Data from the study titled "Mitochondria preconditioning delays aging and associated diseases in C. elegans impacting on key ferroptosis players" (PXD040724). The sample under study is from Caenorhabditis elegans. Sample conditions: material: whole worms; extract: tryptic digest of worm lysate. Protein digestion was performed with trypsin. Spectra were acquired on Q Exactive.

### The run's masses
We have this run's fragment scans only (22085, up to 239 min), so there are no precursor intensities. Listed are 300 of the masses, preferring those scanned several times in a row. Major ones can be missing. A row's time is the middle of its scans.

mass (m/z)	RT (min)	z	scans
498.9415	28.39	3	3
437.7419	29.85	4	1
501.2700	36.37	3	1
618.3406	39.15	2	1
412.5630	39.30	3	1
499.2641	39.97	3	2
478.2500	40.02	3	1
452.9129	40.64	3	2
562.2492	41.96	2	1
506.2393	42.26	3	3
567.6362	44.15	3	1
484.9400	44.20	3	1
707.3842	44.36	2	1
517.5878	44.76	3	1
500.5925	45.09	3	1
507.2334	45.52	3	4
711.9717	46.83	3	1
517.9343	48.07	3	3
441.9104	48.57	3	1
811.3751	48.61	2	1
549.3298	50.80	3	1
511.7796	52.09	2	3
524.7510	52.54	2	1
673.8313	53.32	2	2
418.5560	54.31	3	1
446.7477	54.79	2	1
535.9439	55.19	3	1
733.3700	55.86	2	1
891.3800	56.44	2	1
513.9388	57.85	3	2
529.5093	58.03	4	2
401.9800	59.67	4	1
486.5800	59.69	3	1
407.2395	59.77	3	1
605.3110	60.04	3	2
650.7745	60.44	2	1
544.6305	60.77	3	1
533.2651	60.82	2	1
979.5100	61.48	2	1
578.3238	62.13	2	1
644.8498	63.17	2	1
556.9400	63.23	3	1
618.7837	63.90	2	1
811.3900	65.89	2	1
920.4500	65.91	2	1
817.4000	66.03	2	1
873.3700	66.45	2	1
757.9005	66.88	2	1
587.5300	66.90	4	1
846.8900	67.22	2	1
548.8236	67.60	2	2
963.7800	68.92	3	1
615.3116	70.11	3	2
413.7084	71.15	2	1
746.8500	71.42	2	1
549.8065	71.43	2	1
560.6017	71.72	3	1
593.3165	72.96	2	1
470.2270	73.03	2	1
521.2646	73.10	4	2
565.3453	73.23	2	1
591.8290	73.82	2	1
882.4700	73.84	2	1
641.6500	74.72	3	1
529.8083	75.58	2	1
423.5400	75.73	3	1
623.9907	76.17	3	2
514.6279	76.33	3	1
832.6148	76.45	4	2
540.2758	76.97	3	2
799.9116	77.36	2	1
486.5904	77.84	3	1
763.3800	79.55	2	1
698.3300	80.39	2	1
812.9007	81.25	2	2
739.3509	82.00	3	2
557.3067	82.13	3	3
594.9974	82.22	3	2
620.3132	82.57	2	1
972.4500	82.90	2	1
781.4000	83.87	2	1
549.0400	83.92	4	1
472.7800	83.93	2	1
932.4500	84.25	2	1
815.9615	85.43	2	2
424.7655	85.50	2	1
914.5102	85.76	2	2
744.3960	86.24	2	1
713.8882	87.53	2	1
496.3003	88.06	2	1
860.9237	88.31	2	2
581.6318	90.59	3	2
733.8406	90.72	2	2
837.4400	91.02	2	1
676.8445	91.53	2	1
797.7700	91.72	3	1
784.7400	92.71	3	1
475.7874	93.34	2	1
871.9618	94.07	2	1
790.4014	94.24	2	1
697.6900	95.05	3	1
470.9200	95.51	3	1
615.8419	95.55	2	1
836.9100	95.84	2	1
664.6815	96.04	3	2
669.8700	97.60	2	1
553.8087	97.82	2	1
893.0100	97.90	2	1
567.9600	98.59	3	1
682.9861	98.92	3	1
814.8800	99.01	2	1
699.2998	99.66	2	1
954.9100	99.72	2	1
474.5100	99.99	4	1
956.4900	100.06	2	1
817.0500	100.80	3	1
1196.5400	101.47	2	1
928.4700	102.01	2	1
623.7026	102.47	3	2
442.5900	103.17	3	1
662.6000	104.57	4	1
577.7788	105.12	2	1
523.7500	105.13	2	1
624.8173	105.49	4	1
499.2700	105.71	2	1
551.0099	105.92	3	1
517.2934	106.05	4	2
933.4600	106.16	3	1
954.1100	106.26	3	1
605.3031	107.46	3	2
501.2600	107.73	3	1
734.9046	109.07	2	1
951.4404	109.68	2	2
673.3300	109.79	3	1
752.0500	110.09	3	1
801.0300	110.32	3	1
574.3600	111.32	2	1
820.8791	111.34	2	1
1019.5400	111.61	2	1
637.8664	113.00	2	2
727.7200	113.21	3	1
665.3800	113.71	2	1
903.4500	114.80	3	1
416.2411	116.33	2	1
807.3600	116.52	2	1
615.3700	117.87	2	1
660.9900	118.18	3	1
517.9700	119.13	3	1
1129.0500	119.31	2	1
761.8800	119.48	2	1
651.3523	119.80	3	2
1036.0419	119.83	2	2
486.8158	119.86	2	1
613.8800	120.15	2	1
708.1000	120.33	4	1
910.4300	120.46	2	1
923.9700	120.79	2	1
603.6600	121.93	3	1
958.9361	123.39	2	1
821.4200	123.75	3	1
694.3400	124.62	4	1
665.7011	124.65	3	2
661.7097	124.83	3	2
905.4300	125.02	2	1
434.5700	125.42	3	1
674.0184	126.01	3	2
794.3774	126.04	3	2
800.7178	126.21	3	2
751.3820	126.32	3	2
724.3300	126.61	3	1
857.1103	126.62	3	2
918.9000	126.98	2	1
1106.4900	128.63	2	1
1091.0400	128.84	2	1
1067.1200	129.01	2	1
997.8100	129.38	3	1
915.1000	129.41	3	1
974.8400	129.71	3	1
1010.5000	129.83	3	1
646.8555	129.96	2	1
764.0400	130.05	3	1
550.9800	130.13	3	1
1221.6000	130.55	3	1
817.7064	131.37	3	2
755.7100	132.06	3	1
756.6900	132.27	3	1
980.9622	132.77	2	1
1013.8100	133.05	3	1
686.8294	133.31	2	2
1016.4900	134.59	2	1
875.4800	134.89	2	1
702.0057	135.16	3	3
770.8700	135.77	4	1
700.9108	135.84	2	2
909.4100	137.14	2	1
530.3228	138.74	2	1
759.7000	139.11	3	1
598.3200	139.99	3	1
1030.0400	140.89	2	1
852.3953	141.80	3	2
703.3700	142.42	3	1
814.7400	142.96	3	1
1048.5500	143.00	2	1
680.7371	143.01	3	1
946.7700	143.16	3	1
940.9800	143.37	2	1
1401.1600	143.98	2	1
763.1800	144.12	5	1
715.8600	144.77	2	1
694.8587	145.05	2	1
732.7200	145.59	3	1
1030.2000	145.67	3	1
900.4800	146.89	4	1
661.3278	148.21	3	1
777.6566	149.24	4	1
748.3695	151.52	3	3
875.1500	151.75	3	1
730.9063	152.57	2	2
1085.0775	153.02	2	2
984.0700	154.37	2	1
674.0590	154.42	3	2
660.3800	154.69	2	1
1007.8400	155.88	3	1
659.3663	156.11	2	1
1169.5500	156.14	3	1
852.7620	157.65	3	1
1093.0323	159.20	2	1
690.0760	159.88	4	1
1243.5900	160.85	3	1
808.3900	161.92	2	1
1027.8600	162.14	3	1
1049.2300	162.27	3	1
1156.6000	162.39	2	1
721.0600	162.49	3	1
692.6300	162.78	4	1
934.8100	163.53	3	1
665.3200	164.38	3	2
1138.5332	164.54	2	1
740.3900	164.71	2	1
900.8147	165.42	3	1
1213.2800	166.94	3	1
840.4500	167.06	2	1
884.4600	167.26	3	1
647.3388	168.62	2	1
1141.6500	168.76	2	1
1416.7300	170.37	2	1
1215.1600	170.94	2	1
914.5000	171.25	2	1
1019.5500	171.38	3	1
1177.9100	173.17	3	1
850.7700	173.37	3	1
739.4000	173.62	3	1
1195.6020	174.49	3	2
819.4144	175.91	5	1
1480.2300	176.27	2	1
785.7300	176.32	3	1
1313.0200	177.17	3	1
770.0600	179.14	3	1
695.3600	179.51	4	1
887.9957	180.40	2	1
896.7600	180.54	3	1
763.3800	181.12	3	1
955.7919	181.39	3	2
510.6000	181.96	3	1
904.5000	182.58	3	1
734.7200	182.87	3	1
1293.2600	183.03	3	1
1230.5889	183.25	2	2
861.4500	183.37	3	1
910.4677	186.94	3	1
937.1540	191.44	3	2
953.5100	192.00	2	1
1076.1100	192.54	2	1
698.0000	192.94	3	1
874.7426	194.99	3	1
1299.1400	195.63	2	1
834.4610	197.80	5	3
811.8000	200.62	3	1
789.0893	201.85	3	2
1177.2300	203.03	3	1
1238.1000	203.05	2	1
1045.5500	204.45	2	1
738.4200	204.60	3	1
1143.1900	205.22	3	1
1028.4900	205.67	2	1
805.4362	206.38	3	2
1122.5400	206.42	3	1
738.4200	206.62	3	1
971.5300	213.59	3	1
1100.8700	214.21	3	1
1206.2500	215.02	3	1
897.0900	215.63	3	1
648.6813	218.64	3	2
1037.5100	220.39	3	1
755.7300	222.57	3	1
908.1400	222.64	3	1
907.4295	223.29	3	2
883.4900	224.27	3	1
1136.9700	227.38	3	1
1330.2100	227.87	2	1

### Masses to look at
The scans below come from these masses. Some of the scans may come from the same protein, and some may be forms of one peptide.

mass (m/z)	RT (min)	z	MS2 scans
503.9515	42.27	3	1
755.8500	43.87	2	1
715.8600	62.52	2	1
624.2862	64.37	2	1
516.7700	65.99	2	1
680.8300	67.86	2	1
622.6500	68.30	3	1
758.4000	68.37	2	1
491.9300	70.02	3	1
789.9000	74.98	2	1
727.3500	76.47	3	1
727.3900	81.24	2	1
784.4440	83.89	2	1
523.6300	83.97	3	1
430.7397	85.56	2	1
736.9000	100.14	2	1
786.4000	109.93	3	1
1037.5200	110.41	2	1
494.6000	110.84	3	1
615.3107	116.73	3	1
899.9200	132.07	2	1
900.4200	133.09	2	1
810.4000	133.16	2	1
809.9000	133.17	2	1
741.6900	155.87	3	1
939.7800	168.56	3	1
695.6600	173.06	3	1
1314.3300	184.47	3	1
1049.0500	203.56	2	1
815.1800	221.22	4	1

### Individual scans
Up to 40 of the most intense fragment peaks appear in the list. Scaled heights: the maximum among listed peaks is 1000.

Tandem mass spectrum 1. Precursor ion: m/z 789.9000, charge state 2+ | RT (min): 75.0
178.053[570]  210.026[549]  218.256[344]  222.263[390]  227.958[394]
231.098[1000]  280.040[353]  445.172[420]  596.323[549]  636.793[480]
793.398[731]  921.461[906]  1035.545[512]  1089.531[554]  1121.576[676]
Annotated peaks:
y_7 793.398
y_8 921.461
y_10 1121.576
b_2 231.098
Proposed peptides:
1. TEINSLQFTANGQR 90%
Protein: TPR_MLP1_2 domain-containing protein (npp-21, Q5WRT9)

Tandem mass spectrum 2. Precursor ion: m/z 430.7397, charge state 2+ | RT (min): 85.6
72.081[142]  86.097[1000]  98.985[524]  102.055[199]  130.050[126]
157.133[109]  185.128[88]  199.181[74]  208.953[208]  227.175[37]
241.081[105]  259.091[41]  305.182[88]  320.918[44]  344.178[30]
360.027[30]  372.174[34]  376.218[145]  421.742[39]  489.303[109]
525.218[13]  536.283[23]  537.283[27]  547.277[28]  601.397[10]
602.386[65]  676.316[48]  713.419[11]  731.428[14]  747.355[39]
Annotated peaks:
y_3 305.182
y_4 376.218
y_5 489.303
y_6 602.386
y_7 731.428
b_1 130.050
b_2 259.091
b_3 372.174
y_7-H2O 713.419
b_2-H2O 241.081
a_1 102.055
a_3 344.178
int. LA-CO 157.133
int. LA 185.128
int. LL-CO 199.181
int. LL 227.175
imm. L/I 86.097
Proposed peptides:
1. (ac)-SELLAGTK 99%
Protein: protein-disulfide reductase (CELE_R05H5.3, Q21763)

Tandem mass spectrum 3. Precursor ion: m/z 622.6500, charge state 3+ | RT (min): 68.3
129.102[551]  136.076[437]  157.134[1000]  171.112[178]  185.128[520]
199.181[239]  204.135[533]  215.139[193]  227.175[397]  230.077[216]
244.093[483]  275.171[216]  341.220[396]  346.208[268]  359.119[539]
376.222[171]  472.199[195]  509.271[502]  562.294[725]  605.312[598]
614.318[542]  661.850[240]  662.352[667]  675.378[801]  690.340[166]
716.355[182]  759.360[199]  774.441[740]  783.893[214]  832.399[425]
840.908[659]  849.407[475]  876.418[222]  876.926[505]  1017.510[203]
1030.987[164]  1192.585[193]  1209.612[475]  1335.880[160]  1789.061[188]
Annotated peaks:
y_2 204.135
y_3 275.171
y_4 346.208
y_5 509.271
y_11 1209.612
y_11++ 605.312
y_12++ 661.850
y_15++ 840.908
y_16++ 876.418
b_2 185.128
y_1-H2O 129.102
y_11-NH3 1192.585
y_15-NH3++ 832.399
a_2 157.134
int. DNE 359.119
imm. Y 136.076
y_12++ isotope 662.352
y_16++ isotope 876.926
Proposed peptides:
1. LADNELTNEDKLYAAGK as its M+1 isotope 98%
Protein: Ethanolamine-phosphate phospho-lyase homolog 1 (eppl-1, P91408)

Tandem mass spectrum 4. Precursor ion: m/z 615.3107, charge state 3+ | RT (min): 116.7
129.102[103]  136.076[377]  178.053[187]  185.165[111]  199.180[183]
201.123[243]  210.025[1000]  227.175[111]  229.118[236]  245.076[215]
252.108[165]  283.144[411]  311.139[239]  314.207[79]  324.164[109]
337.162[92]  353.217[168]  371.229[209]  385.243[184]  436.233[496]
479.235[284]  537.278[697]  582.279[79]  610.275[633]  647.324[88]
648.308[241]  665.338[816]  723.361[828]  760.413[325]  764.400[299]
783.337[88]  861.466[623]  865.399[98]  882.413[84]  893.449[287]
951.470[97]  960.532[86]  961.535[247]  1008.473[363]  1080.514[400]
Annotated peaks:
y_4 436.233
y_5 537.278
y_6 665.338
y_7 764.400
y_8 893.449
y_9 1008.473
b_2 252.108
b_5 479.235
b_6 610.275
b_7 723.361
b_9 951.470
b_10 1080.514
y_6-H2O 647.324
y_6-NH3 648.308
y_6-H2O++ 324.164
a_6 582.279
int. II-CO 199.180
int. ID-CO 201.123
int. II 227.175
int. ID 229.118
int. DE 245.076
Proposed peptides:
1. NHGGLMIIDEVQTGFGR 99%
Protein: Ethanolamine-phosphate phospho-lyase homolog 1 (eppl-1, P91408)

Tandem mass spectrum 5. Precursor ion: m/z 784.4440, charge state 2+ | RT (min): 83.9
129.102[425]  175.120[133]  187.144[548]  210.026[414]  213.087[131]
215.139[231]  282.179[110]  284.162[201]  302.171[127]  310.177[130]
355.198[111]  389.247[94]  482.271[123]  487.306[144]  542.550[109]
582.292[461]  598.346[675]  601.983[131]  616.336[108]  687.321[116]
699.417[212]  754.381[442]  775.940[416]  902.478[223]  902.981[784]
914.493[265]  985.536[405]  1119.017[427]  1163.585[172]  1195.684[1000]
Annotated peaks:
y_1 175.120
y_3 389.247
y_7 699.417
y_9 914.493
y_10 985.536
y_12 1195.684
y_12++ 598.346
b_2 215.139
b_3 302.171
b_3-H2O 284.162
b_4-H2O 355.198
a_2 187.144
precursor-NH3++ 775.940
Proposed peptides:
1. TISAPIANTGPGVITR 99%
Protein: TPX2 domain-containing protein (tpxl-1, G5EDE7)

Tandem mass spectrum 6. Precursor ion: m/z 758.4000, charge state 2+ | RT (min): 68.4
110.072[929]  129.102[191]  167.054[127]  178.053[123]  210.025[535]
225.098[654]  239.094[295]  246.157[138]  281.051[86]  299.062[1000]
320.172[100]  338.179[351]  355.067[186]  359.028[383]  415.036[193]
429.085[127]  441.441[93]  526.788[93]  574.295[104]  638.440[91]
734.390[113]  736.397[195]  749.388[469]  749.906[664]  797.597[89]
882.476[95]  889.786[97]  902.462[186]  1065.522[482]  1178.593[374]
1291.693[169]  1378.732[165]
Annotated peaks:
y_2 246.157
y_5 574.295
y_8 902.462
y_9 1065.522
y_10 1178.593
y_11 1291.693
y_12 1378.732
b_2 225.098
b_3 338.179
b_3-H2O 320.172
precursor-H2O++ 749.388
imm. H 110.072
Proposed peptides:
1. HSLLYSQIAQEAR 99%
Protein: Microsomal triglyceride transfer protein homolog (dsc-4, G5ECG7)

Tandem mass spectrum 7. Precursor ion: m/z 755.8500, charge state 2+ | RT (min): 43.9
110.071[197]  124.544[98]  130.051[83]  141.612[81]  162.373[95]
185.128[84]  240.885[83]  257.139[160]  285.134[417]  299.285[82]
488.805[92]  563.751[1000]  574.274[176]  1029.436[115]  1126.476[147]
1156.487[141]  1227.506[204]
Annotated peaks:
y_5 574.274
y_10 1029.436
y_11 1126.476
y_11++ 563.751
b_2 185.128
Proposed peptides:
1. LAEAPPGEGDPC(cam)AAR 90%
Protein: TPR_MLP1_2 domain-containing protein (npp-21, Q5WRT9)

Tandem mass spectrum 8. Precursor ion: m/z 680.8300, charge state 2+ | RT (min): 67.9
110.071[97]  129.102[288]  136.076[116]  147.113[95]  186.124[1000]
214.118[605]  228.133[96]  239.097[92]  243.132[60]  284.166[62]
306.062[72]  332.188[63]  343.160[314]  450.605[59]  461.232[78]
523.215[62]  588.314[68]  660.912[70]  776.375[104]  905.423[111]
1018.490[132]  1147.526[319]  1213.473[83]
Annotated peaks:
y_1 147.113
y_3 332.188
y_4 461.232
y_7 776.375
y_8 905.423
y_9 1018.490
y_10 1147.526
b_2 214.118
b_3 343.160
y_1-H2O 129.102
a_2 186.124
int. EL 243.132
Proposed peptides:
1. NVELESDIENAK 99%
Protein: TPR_MLP1_2 domain-containing protein (npp-21, Q5WRT9)

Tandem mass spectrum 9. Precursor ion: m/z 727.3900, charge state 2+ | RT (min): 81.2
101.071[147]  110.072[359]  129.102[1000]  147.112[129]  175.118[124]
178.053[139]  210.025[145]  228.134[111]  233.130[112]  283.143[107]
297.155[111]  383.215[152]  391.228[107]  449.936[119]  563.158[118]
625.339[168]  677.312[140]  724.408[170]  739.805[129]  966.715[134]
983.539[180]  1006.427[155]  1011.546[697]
Annotated peaks:
y_1 175.118
y_3 383.215
y_5 625.339
y_6 724.408
y_9 1011.546
imm. Q 101.071
imm. H 110.072
Proposed peptides:
1. GGQSLSSLVLEHAR 90%
Protein: TPR_MLP1_2 domain-containing protein (npp-21, Q5WRT9)

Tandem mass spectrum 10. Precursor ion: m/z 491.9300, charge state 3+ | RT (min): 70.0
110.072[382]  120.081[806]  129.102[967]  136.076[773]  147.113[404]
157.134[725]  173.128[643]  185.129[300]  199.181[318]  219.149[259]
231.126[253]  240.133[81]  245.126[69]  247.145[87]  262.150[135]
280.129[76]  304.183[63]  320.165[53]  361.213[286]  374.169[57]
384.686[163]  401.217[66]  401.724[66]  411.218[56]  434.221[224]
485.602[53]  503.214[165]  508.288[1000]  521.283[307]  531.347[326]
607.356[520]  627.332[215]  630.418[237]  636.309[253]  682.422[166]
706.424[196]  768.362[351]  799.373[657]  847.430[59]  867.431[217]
Annotated peaks:
y_2 262.150
y_3 361.213
y_4 508.288
y_5 607.356
y_5++ 304.183
y_6 706.424
b_5++ 320.165
b_6 768.362
b_6++ 384.686
b_7 867.431
b_7++ 434.221
y_2-NH3 245.126
int. PEF 374.169
int. PEFE 503.214
imm. H 110.072
imm. F 120.081
Proposed peptides:
1. KHPEFEVVFVSR 90%
Protein: protein-disulfide reductase (CELE_R05H5.3, Q21763)

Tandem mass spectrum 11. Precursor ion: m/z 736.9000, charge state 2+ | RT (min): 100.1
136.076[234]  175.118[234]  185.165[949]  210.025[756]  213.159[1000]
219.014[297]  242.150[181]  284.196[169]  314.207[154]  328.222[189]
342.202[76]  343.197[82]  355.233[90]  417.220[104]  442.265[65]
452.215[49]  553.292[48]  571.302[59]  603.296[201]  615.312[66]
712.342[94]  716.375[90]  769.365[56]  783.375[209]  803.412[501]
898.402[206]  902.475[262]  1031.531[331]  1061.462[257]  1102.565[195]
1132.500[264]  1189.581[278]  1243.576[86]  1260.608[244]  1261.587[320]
Annotated peaks:
y_1 175.118
y_3 417.220
y_4 603.296
y_5 716.375
y_6 803.412
y_7 902.475
y_8 1031.531
y_9 1102.565
y_10 1189.581
y_11 1260.608
b_2 213.159
b_3 284.196
b_5 442.265
b_6 571.302
b_6-H2O 553.292
a_2 185.165
int. LASA 343.197
Proposed peptides:
1. VLASAEVSLWNQR 99%
Protein: Microsomal triglyceride transfer protein homolog (dsc-4, G5ECG7)

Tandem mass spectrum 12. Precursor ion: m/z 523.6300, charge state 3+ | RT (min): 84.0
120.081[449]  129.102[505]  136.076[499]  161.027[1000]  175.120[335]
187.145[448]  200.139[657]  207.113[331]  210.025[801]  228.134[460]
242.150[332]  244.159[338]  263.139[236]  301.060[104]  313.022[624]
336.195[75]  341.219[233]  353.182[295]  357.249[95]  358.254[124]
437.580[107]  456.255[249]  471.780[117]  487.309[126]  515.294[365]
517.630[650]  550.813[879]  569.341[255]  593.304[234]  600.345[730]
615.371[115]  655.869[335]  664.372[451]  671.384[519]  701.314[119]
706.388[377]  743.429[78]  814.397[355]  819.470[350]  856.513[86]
Annotated peaks:
y_1 175.120
y_4 487.309
y_4++ 244.159
y_8++ 471.780
y_9++ 515.294
y_10++ 550.813
y_11++ 600.345
y_12++ 664.372
b_2 242.150
y_12-NH3++ 655.869
b_3-NH3 353.182
precursor-H2O+++ 517.630
Proposed peptides:
1. QLQVASLNLDGVRR 90%
Protein: TPR_MLP1_2 domain-containing protein (npp-21, Q5WRT9)
Probably co-isolated: NLILSAYPR, charge 2, m/z 523.80; its peaks: b_2 228.134, b_3 341.219, y_5 593.304, y_6 706.388, y_7 819.470

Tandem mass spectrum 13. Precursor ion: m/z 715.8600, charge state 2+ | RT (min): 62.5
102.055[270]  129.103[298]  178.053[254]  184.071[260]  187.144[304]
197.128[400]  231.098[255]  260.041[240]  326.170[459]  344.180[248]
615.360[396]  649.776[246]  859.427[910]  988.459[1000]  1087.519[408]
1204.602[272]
Annotated peaks:
y_5 615.360
y_7 859.427
y_8 988.459
y_9 1087.519
b_3 344.180
b_2-H2O 197.128
b_3-H2O 326.170
a_2 187.144
int. TE 231.098
imm. E 102.055
Proposed peptides:
1. LTEVEEDNVNLR 90%
Protein: TPR_MLP1_2 domain-containing protein (npp-21, Q5WRT9)

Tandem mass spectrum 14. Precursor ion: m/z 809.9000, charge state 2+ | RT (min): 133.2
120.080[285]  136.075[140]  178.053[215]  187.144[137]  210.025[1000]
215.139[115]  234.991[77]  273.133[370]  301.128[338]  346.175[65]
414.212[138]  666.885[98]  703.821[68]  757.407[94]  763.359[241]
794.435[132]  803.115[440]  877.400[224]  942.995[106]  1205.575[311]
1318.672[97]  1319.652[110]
Annotated peaks:
y_7 763.359
y_8 877.400
y_11 1205.575
b_2 301.128
b_3 414.212
a_2 273.133
imm. F 120.080
Proposed peptides:
1. NWISQLNPADFDAK 90%
Protein: non-specific serine/threonine protein kinase (CELE_F52C12.6, B5WWL2)

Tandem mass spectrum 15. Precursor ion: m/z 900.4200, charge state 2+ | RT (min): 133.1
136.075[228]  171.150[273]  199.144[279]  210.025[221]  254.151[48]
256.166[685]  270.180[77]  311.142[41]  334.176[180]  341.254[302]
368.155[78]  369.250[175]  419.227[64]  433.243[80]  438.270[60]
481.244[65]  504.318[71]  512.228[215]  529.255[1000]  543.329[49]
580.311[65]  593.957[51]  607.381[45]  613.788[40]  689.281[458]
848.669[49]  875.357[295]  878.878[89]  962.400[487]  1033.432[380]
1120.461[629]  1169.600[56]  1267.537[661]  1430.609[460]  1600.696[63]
Annotated peaks:
y_4 529.255
y_5 689.281
y_6 875.357
y_7 962.400
y_8 1033.432
y_9 1120.461
y_10 1267.537
y_11 1430.609
y_13 1600.696
b_2 199.144
b_3 256.166
b_4 369.250
y_4-NH3 512.228
a_2 171.150
a_4 341.254
int. VGL 270.180
int. GLY 334.176
int. VGLY 433.243
int. GLYF 481.244
imm. Y 136.075
Proposed peptides:
1. VVGLYFSASWC(cam)PPC(cam)R as its M+1 isotope 99%
Protein: protein-disulfide reductase (CELE_R05H5.3, Q21763)

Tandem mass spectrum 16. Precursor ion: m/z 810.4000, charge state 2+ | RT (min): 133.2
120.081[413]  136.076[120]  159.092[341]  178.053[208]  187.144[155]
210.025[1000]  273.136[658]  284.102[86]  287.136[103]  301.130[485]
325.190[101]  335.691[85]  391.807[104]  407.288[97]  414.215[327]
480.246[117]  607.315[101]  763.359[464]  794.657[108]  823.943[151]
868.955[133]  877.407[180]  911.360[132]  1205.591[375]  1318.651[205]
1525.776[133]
Annotated peaks:
y_4 480.246
y_7 763.359
y_8 877.407
y_11 1205.591
y_12 1318.651
b_2 301.130
b_3 414.215
b_2-NH3 284.102
a_2 273.136
int. LNP 325.190
imm. F 120.081
imm. W 159.092
Proposed peptides:
1. NWISQLNPADFDAK as its M+1 isotope 90%
Protein: non-specific serine/threonine protein kinase (CELE_F52C12.6, B5WWL2)

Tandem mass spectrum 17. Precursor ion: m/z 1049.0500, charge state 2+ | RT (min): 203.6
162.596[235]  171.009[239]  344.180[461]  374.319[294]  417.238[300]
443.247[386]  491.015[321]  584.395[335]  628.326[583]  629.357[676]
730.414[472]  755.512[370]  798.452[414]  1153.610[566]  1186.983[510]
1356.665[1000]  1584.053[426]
Annotated peaks:
y_7 629.357
y_14 1356.665
b_3 344.180
b_4 443.247
b_6 628.326
Proposed peptides:
1. (ac)-STLVNALGFFTSSTPAAAATK 90%
Protein: Ethanolamine-phosphate phospho-lyase homolog 1 (eppl-1, P91408)

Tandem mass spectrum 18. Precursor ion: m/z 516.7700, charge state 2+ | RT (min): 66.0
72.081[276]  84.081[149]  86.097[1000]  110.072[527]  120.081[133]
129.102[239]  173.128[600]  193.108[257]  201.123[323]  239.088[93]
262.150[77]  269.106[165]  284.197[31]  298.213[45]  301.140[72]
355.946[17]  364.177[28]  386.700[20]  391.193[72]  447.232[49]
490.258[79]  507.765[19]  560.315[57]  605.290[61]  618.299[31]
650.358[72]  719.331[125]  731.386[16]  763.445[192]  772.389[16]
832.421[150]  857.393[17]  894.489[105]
Annotated peaks:
y_2 262.150
y_3 391.193
y_4 490.258
y_5 605.290
y_6 719.331
y_7 832.421
b_2 201.123
a_2 173.128
precursor-H2O++ 507.765
imm. V 72.081
imm. L/I 86.097
Proposed peptides:
1. SILNDVESR 99%
Protein: Ethanolamine-phosphate phospho-lyase homolog 1 (eppl-1, P91408)

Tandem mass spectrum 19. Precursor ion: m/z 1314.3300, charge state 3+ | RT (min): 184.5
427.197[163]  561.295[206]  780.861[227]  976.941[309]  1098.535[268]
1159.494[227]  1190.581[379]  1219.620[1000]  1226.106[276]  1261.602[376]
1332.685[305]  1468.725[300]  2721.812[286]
Annotated peaks:
y_13 1219.620
b_9 1098.535
b_10 1261.602
b_20++ 1190.581
b_21++ 1226.106
Proposed peptides:
1. RQDWEAAIQYPEN(deam)DHVLSLIASALGGVGTAESITTAR 45%
2. RQDWEAAIQYPENDHVLSLIASALGGVGTAESITTAR as its M+1 isotope 15%
Either deamidation, or the instrument picked a heavier isotope.
Protein: Microsomal triglyceride transfer protein homolog (dsc-4, G5ECG7), if the peptide is right

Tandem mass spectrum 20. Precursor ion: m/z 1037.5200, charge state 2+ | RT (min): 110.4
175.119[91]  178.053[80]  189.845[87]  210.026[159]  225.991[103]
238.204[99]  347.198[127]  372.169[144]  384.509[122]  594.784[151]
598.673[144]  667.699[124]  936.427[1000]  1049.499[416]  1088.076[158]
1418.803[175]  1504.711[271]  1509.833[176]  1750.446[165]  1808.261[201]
Annotated peaks:
y_1 175.119
y_3 347.198
y_8 936.427
y_9 1049.499
y_13 1504.711
Proposed peptides:
1. ELEVVNNNLISMQNEATR 90%
Protein: TPR_MLP1_2 domain-containing protein (npp-21, Q5WRT9)

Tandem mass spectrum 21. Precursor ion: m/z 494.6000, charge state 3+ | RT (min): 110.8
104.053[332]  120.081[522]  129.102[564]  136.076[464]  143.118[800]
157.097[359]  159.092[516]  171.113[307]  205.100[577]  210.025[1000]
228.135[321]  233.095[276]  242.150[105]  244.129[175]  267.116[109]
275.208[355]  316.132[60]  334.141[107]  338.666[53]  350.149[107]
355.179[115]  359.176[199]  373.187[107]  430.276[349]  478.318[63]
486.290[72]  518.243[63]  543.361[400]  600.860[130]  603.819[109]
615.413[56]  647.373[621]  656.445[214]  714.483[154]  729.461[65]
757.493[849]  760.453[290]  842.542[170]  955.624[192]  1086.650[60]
Annotated peaks:
y_2 275.208
y_6 647.373
y_7 760.453
b_2 242.150
b_3 373.187
y_1-H2O 129.102
y_4-NH3 486.290
b_3-H2O 355.179
b_4-H2O 518.243
imm. M 104.053
imm. Y 136.076
imm. W 159.092
Proposed peptides:
1. QLMYWLGSLDKK 90%
Protein: Microsomal triglyceride transfer protein homolog (dsc-4, G5ECG7)

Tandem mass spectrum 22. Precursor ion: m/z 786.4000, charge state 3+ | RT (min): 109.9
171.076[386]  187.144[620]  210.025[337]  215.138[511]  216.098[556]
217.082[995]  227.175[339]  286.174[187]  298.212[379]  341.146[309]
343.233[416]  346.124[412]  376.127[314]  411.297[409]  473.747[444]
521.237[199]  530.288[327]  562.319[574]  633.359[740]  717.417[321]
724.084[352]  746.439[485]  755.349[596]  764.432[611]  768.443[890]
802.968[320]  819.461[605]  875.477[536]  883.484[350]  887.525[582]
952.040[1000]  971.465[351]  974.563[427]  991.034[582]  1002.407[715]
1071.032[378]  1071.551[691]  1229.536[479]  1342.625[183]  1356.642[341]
Annotated peaks:
y_3++ 187.144
y_14++ 768.443
y_16++ 883.484
y_18++ 991.034
b_2 216.098
b_3 376.127
Proposed peptides:
1. NTC(cam)SQETPTSHSQLAIDILLK as its M+1 isotope 70%
Protein: Microsomal triglyceride transfer protein homolog (dsc-4, G5ECG7), if the peptide is right

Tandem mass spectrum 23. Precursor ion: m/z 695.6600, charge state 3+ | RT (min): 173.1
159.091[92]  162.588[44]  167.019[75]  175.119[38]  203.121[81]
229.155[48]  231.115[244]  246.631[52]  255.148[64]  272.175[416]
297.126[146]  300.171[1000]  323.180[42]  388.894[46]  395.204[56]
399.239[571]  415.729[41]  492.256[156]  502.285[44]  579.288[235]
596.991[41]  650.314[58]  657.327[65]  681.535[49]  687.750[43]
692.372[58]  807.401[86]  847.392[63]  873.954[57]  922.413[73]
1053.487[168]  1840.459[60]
Annotated peaks: -
Proposed peptides: unassigned

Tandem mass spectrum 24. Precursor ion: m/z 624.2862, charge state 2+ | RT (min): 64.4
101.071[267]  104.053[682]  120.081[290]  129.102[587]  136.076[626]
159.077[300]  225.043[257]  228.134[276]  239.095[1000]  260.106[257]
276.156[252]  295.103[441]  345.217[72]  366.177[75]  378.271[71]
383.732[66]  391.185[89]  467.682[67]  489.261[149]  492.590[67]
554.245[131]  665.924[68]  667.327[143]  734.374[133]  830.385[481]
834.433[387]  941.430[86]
Annotated peaks:
y_2 276.156
y_3 391.185
y_4 554.245
y_5 667.327
y_6 830.385
b_2 159.077
y_1-H2O 129.102
y_7-NH3 941.430
imm. Q 101.071
imm. M 104.053
imm. Y 136.076
Proposed peptides:
1. ASMQYLYDEK 99%
Protein: Ethanolamine-phosphate phospho-lyase homolog 1 (eppl-1, P91408)

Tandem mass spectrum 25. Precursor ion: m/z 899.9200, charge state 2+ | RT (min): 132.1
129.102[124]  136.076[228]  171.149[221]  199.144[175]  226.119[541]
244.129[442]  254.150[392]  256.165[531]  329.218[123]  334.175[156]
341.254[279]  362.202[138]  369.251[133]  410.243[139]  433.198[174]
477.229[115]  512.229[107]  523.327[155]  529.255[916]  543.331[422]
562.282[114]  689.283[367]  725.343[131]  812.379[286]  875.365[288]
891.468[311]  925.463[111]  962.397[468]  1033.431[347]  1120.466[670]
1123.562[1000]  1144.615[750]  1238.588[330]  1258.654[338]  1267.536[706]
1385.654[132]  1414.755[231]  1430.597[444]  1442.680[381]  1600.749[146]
Annotated peaks:
y_4 529.255
y_5 689.283
y_6 875.365
y_7 962.397
y_8 1033.431
y_9 1120.466
y_10 1267.536
y_11 1430.597
b_2 199.144
b_3 256.165
b_4 369.251
y_4-NH3 512.229
a_2 171.149
a_4 341.254
int. GLY 334.175
imm. Y 136.076
Proposed peptides:
1. VVGLYFSASWC(cam)PPC(cam)R 99%
Protein: protein-disulfide reductase (CELE_R05H5.3, Q21763)
Probably co-isolated: GSVIGFDPTLSTFDAGSK, charge 2, m/z 899.95; its peaks: b_3 244.129, y_4 362.202, y_5 477.229, y_7 725.343, y_8 812.379, y_9 925.463, y_11 1123.562, y_12 1238.588, y_13 1385.654, y_14 1442.680

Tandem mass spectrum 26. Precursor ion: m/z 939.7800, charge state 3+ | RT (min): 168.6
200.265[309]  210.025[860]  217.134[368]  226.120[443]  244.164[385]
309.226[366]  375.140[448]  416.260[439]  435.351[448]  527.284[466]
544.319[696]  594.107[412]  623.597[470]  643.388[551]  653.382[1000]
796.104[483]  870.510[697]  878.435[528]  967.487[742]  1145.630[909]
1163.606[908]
Annotated peaks:
y_3 416.260
y_4 544.319
y_5 643.388
y_7 870.510
y_9 1145.630
y_4-NH3 527.284
Proposed peptides:
1. MQDPNWSEQADEQLFQNIVQLQR 90%
Protein: TPR_MLP1_2 domain-containing protein (npp-21, Q5WRT9)

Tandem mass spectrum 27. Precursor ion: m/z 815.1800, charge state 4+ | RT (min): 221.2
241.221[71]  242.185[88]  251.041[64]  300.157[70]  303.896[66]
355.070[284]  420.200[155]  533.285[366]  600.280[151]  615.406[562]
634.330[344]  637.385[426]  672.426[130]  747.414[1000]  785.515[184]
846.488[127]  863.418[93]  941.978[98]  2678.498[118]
Annotated peaks:
y_3 420.200
y_4 533.285
y_5 634.330
y_6 747.414
y_7 846.488
b_2 242.185
b_16++ 941.978
Proposed peptides:
1. IKPPLC(cam)FNENNILETVTALDQVLTLMNR as its M+1 isotope 40%
2. IKPPLC(cam)FNENN(deam)ILETVTALDQVLTLMNR 15%
3. IKPPLC(cam)FNEN(deam)NILETVTALDQVLTLMNR 15%
4. IKPPLC(cam)FN(deam)ENNILETVTALDQVLTLMNR 15%
Either deamidation, or the instrument picked a heavier isotope.
Protein: Ethanolamine-phosphate phospho-lyase homolog 1 (eppl-1, P91408)

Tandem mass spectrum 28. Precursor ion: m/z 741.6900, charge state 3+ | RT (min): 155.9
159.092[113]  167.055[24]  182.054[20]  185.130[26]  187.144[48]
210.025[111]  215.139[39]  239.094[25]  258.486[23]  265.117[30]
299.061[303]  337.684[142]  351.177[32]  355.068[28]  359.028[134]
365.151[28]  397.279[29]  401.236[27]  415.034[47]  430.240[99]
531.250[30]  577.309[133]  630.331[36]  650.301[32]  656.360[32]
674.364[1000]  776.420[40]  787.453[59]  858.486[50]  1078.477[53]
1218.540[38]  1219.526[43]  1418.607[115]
Annotated peaks:
y_4 430.240
y_5 577.309
y_6 674.364
y_6++ 337.684
y_7 787.453
y_8 858.486
b_9 1078.477
y_6-H2O 656.360
b_12-H2O 1418.607
a_2 265.117
int. AI 185.130
imm. W 159.092
Proposed peptides:
1. EYFLEHMGAWTAIPFGTPR 90%
Protein: protein-disulfide reductase (CELE_R05H5.3, Q21763)

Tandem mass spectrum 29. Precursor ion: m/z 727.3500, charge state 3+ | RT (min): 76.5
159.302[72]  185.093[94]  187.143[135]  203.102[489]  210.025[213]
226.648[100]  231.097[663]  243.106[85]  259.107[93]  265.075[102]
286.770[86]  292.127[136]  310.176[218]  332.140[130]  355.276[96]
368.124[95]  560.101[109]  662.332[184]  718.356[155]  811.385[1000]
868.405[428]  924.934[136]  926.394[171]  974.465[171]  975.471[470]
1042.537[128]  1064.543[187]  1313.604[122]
Annotated peaks:
y_2 310.176
y_12++ 811.385
y_13++ 868.405
y_15++ 975.471
b_2 231.097
a_2 203.102
Proposed peptides:
1. TETLNPDDQEKWHYLYK 90%
Protein: Microsomal triglyceride transfer protein homolog (dsc-4, G5ECG7)

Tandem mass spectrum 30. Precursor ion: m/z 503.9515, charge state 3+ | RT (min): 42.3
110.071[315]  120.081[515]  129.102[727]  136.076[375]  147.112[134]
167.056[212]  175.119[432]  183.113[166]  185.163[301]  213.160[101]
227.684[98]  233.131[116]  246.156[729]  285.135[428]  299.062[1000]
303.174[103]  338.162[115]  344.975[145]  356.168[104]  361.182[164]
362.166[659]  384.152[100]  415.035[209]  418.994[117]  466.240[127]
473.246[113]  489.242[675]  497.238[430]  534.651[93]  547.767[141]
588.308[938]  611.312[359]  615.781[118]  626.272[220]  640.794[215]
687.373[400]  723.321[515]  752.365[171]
Annotated peaks:
y_1 175.119
y_2 246.156
y_3 361.182
y_4 489.242
y_5 588.308
y_6 687.373
b_2 213.160
a_2 185.163
int. PNGD 384.152
Proposed peptides:
1. IVKPNGDVVVQDAR 99%
Protein: protein-disulfide reductase (CELE_R05H5.3, Q21763)

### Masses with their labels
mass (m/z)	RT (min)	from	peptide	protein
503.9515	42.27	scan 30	IVKPNGDVVVQDAR	protein-disulfide reductase (Q21763)
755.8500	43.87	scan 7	LAEAPPGEGDPC(cam)AAR	npp-21
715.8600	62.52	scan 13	LTEVEEDNVNLR	npp-21
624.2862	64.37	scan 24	ASMQYLYDEK	eppl-1
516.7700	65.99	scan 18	SILNDVESR	eppl-1
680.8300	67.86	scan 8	NVELESDIENAK	npp-21
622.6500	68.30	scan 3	LADNELTNEDKLYAAGK as its M+1 isotope	eppl-1
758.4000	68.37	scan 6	HSLLYSQIAQEAR	dsc-4
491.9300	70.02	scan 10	KHPEFEVVFVSR	protein-disulfide reductase (Q21763)
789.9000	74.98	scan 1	TEINSLQFTANGQR	npp-21
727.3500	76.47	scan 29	TETLNPDDQEKWHYLYK	dsc-4
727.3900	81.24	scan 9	GGQSLSSLVLEHAR	npp-21
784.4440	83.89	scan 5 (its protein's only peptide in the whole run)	TISAPIANTGPGVITR	tpxl-1 (rests on one peptide)
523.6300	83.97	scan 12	QLQVASLNLDGVRR	npp-21
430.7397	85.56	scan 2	(ac)-SELLAGTK	protein-disulfide reductase (Q21763)
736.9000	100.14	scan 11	VLASAEVSLWNQR	dsc-4
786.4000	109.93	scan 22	NTC(cam)SQETPTSHSQLAIDILLK as its M+1 isotope (uncertain)	dsc-4, if the peptide is right
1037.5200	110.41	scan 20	ELEVVNNNLISMQNEATR	npp-21
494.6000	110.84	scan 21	QLMYWLGSLDKK	dsc-4
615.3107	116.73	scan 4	NHGGLMIIDEVQTGFGR	eppl-1
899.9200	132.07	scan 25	VVGLYFSASWC(cam)PPC(cam)R	protein-disulfide reductase (Q21763)
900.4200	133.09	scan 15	VVGLYFSASWC(cam)PPC(cam)R as its M+1 isotope	protein-disulfide reductase (Q21763)
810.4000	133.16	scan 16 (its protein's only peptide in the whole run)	NWISQLNPADFDAK as its M+1 isotope	non-specific serine/threonine protein kinase (B5WWL2) (rests on one peptide)
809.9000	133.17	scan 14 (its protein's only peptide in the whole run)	NWISQLNPADFDAK	non-specific serine/threonine protein kinase (B5WWL2) (rests on one peptide)
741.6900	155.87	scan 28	EYFLEHMGAWTAIPFGTPR	protein-disulfide reductase (Q21763)
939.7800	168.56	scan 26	MQDPNWSEQADEQLFQNIVQLQR	npp-21
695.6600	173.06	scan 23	unknown	-
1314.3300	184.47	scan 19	RQDWEAAIQYPEN(deam)DHVLSLIASALGGVGTAESITTAR (only a guess)	dsc-4, if the peptide is right
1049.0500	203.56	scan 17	(ac)-STLVNALGFFTSSTPAAAATK	eppl-1
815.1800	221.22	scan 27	IKPPLC(cam)FNENNILETVTALDQVLTLMNR as its M+1 isotope (uncertain)	eppl-1

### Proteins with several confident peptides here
- Scans 1, 7, 8, 9, 12, 13, 20 and 26: 8 peptides of TPR_MLP1_2 domain-containing protein (npp-21, Q5WRT9). These scans cover residues 372-385, 390-401, 494-516, 518-529, 737-750, 988-1019 and 1346-1360 of its 1970 residues.
- Scans 2, 10, 15, 25, 28 and 30: 5 peptides of protein-disulfide reductase (CELE_R05H5.3, Q21763). These scans cover residues 2-9, 28-42, 58-69, 78-96 and 114-127 of its 149 residues.
- Scans 3, 4, 17, 18, 24 and 27: 6 peptides of Ethanolamine-phosphate phospho-lyase homolog 1 (eppl-1, P91408). These scans cover residues 2-22, 56-65, 200-216, 224-232, 267-283 and 440-467 of its 467 residues.
- Scans 6, 11, 21 and 29: 4 peptides of Microsomal triglyceride transfer protein homolog (dsc-4, G5ECG7). These scans cover residues 329-341, 412-423, 569-585 and 767-779 of its 892 residues. Scans 19 and 22 may belong here too.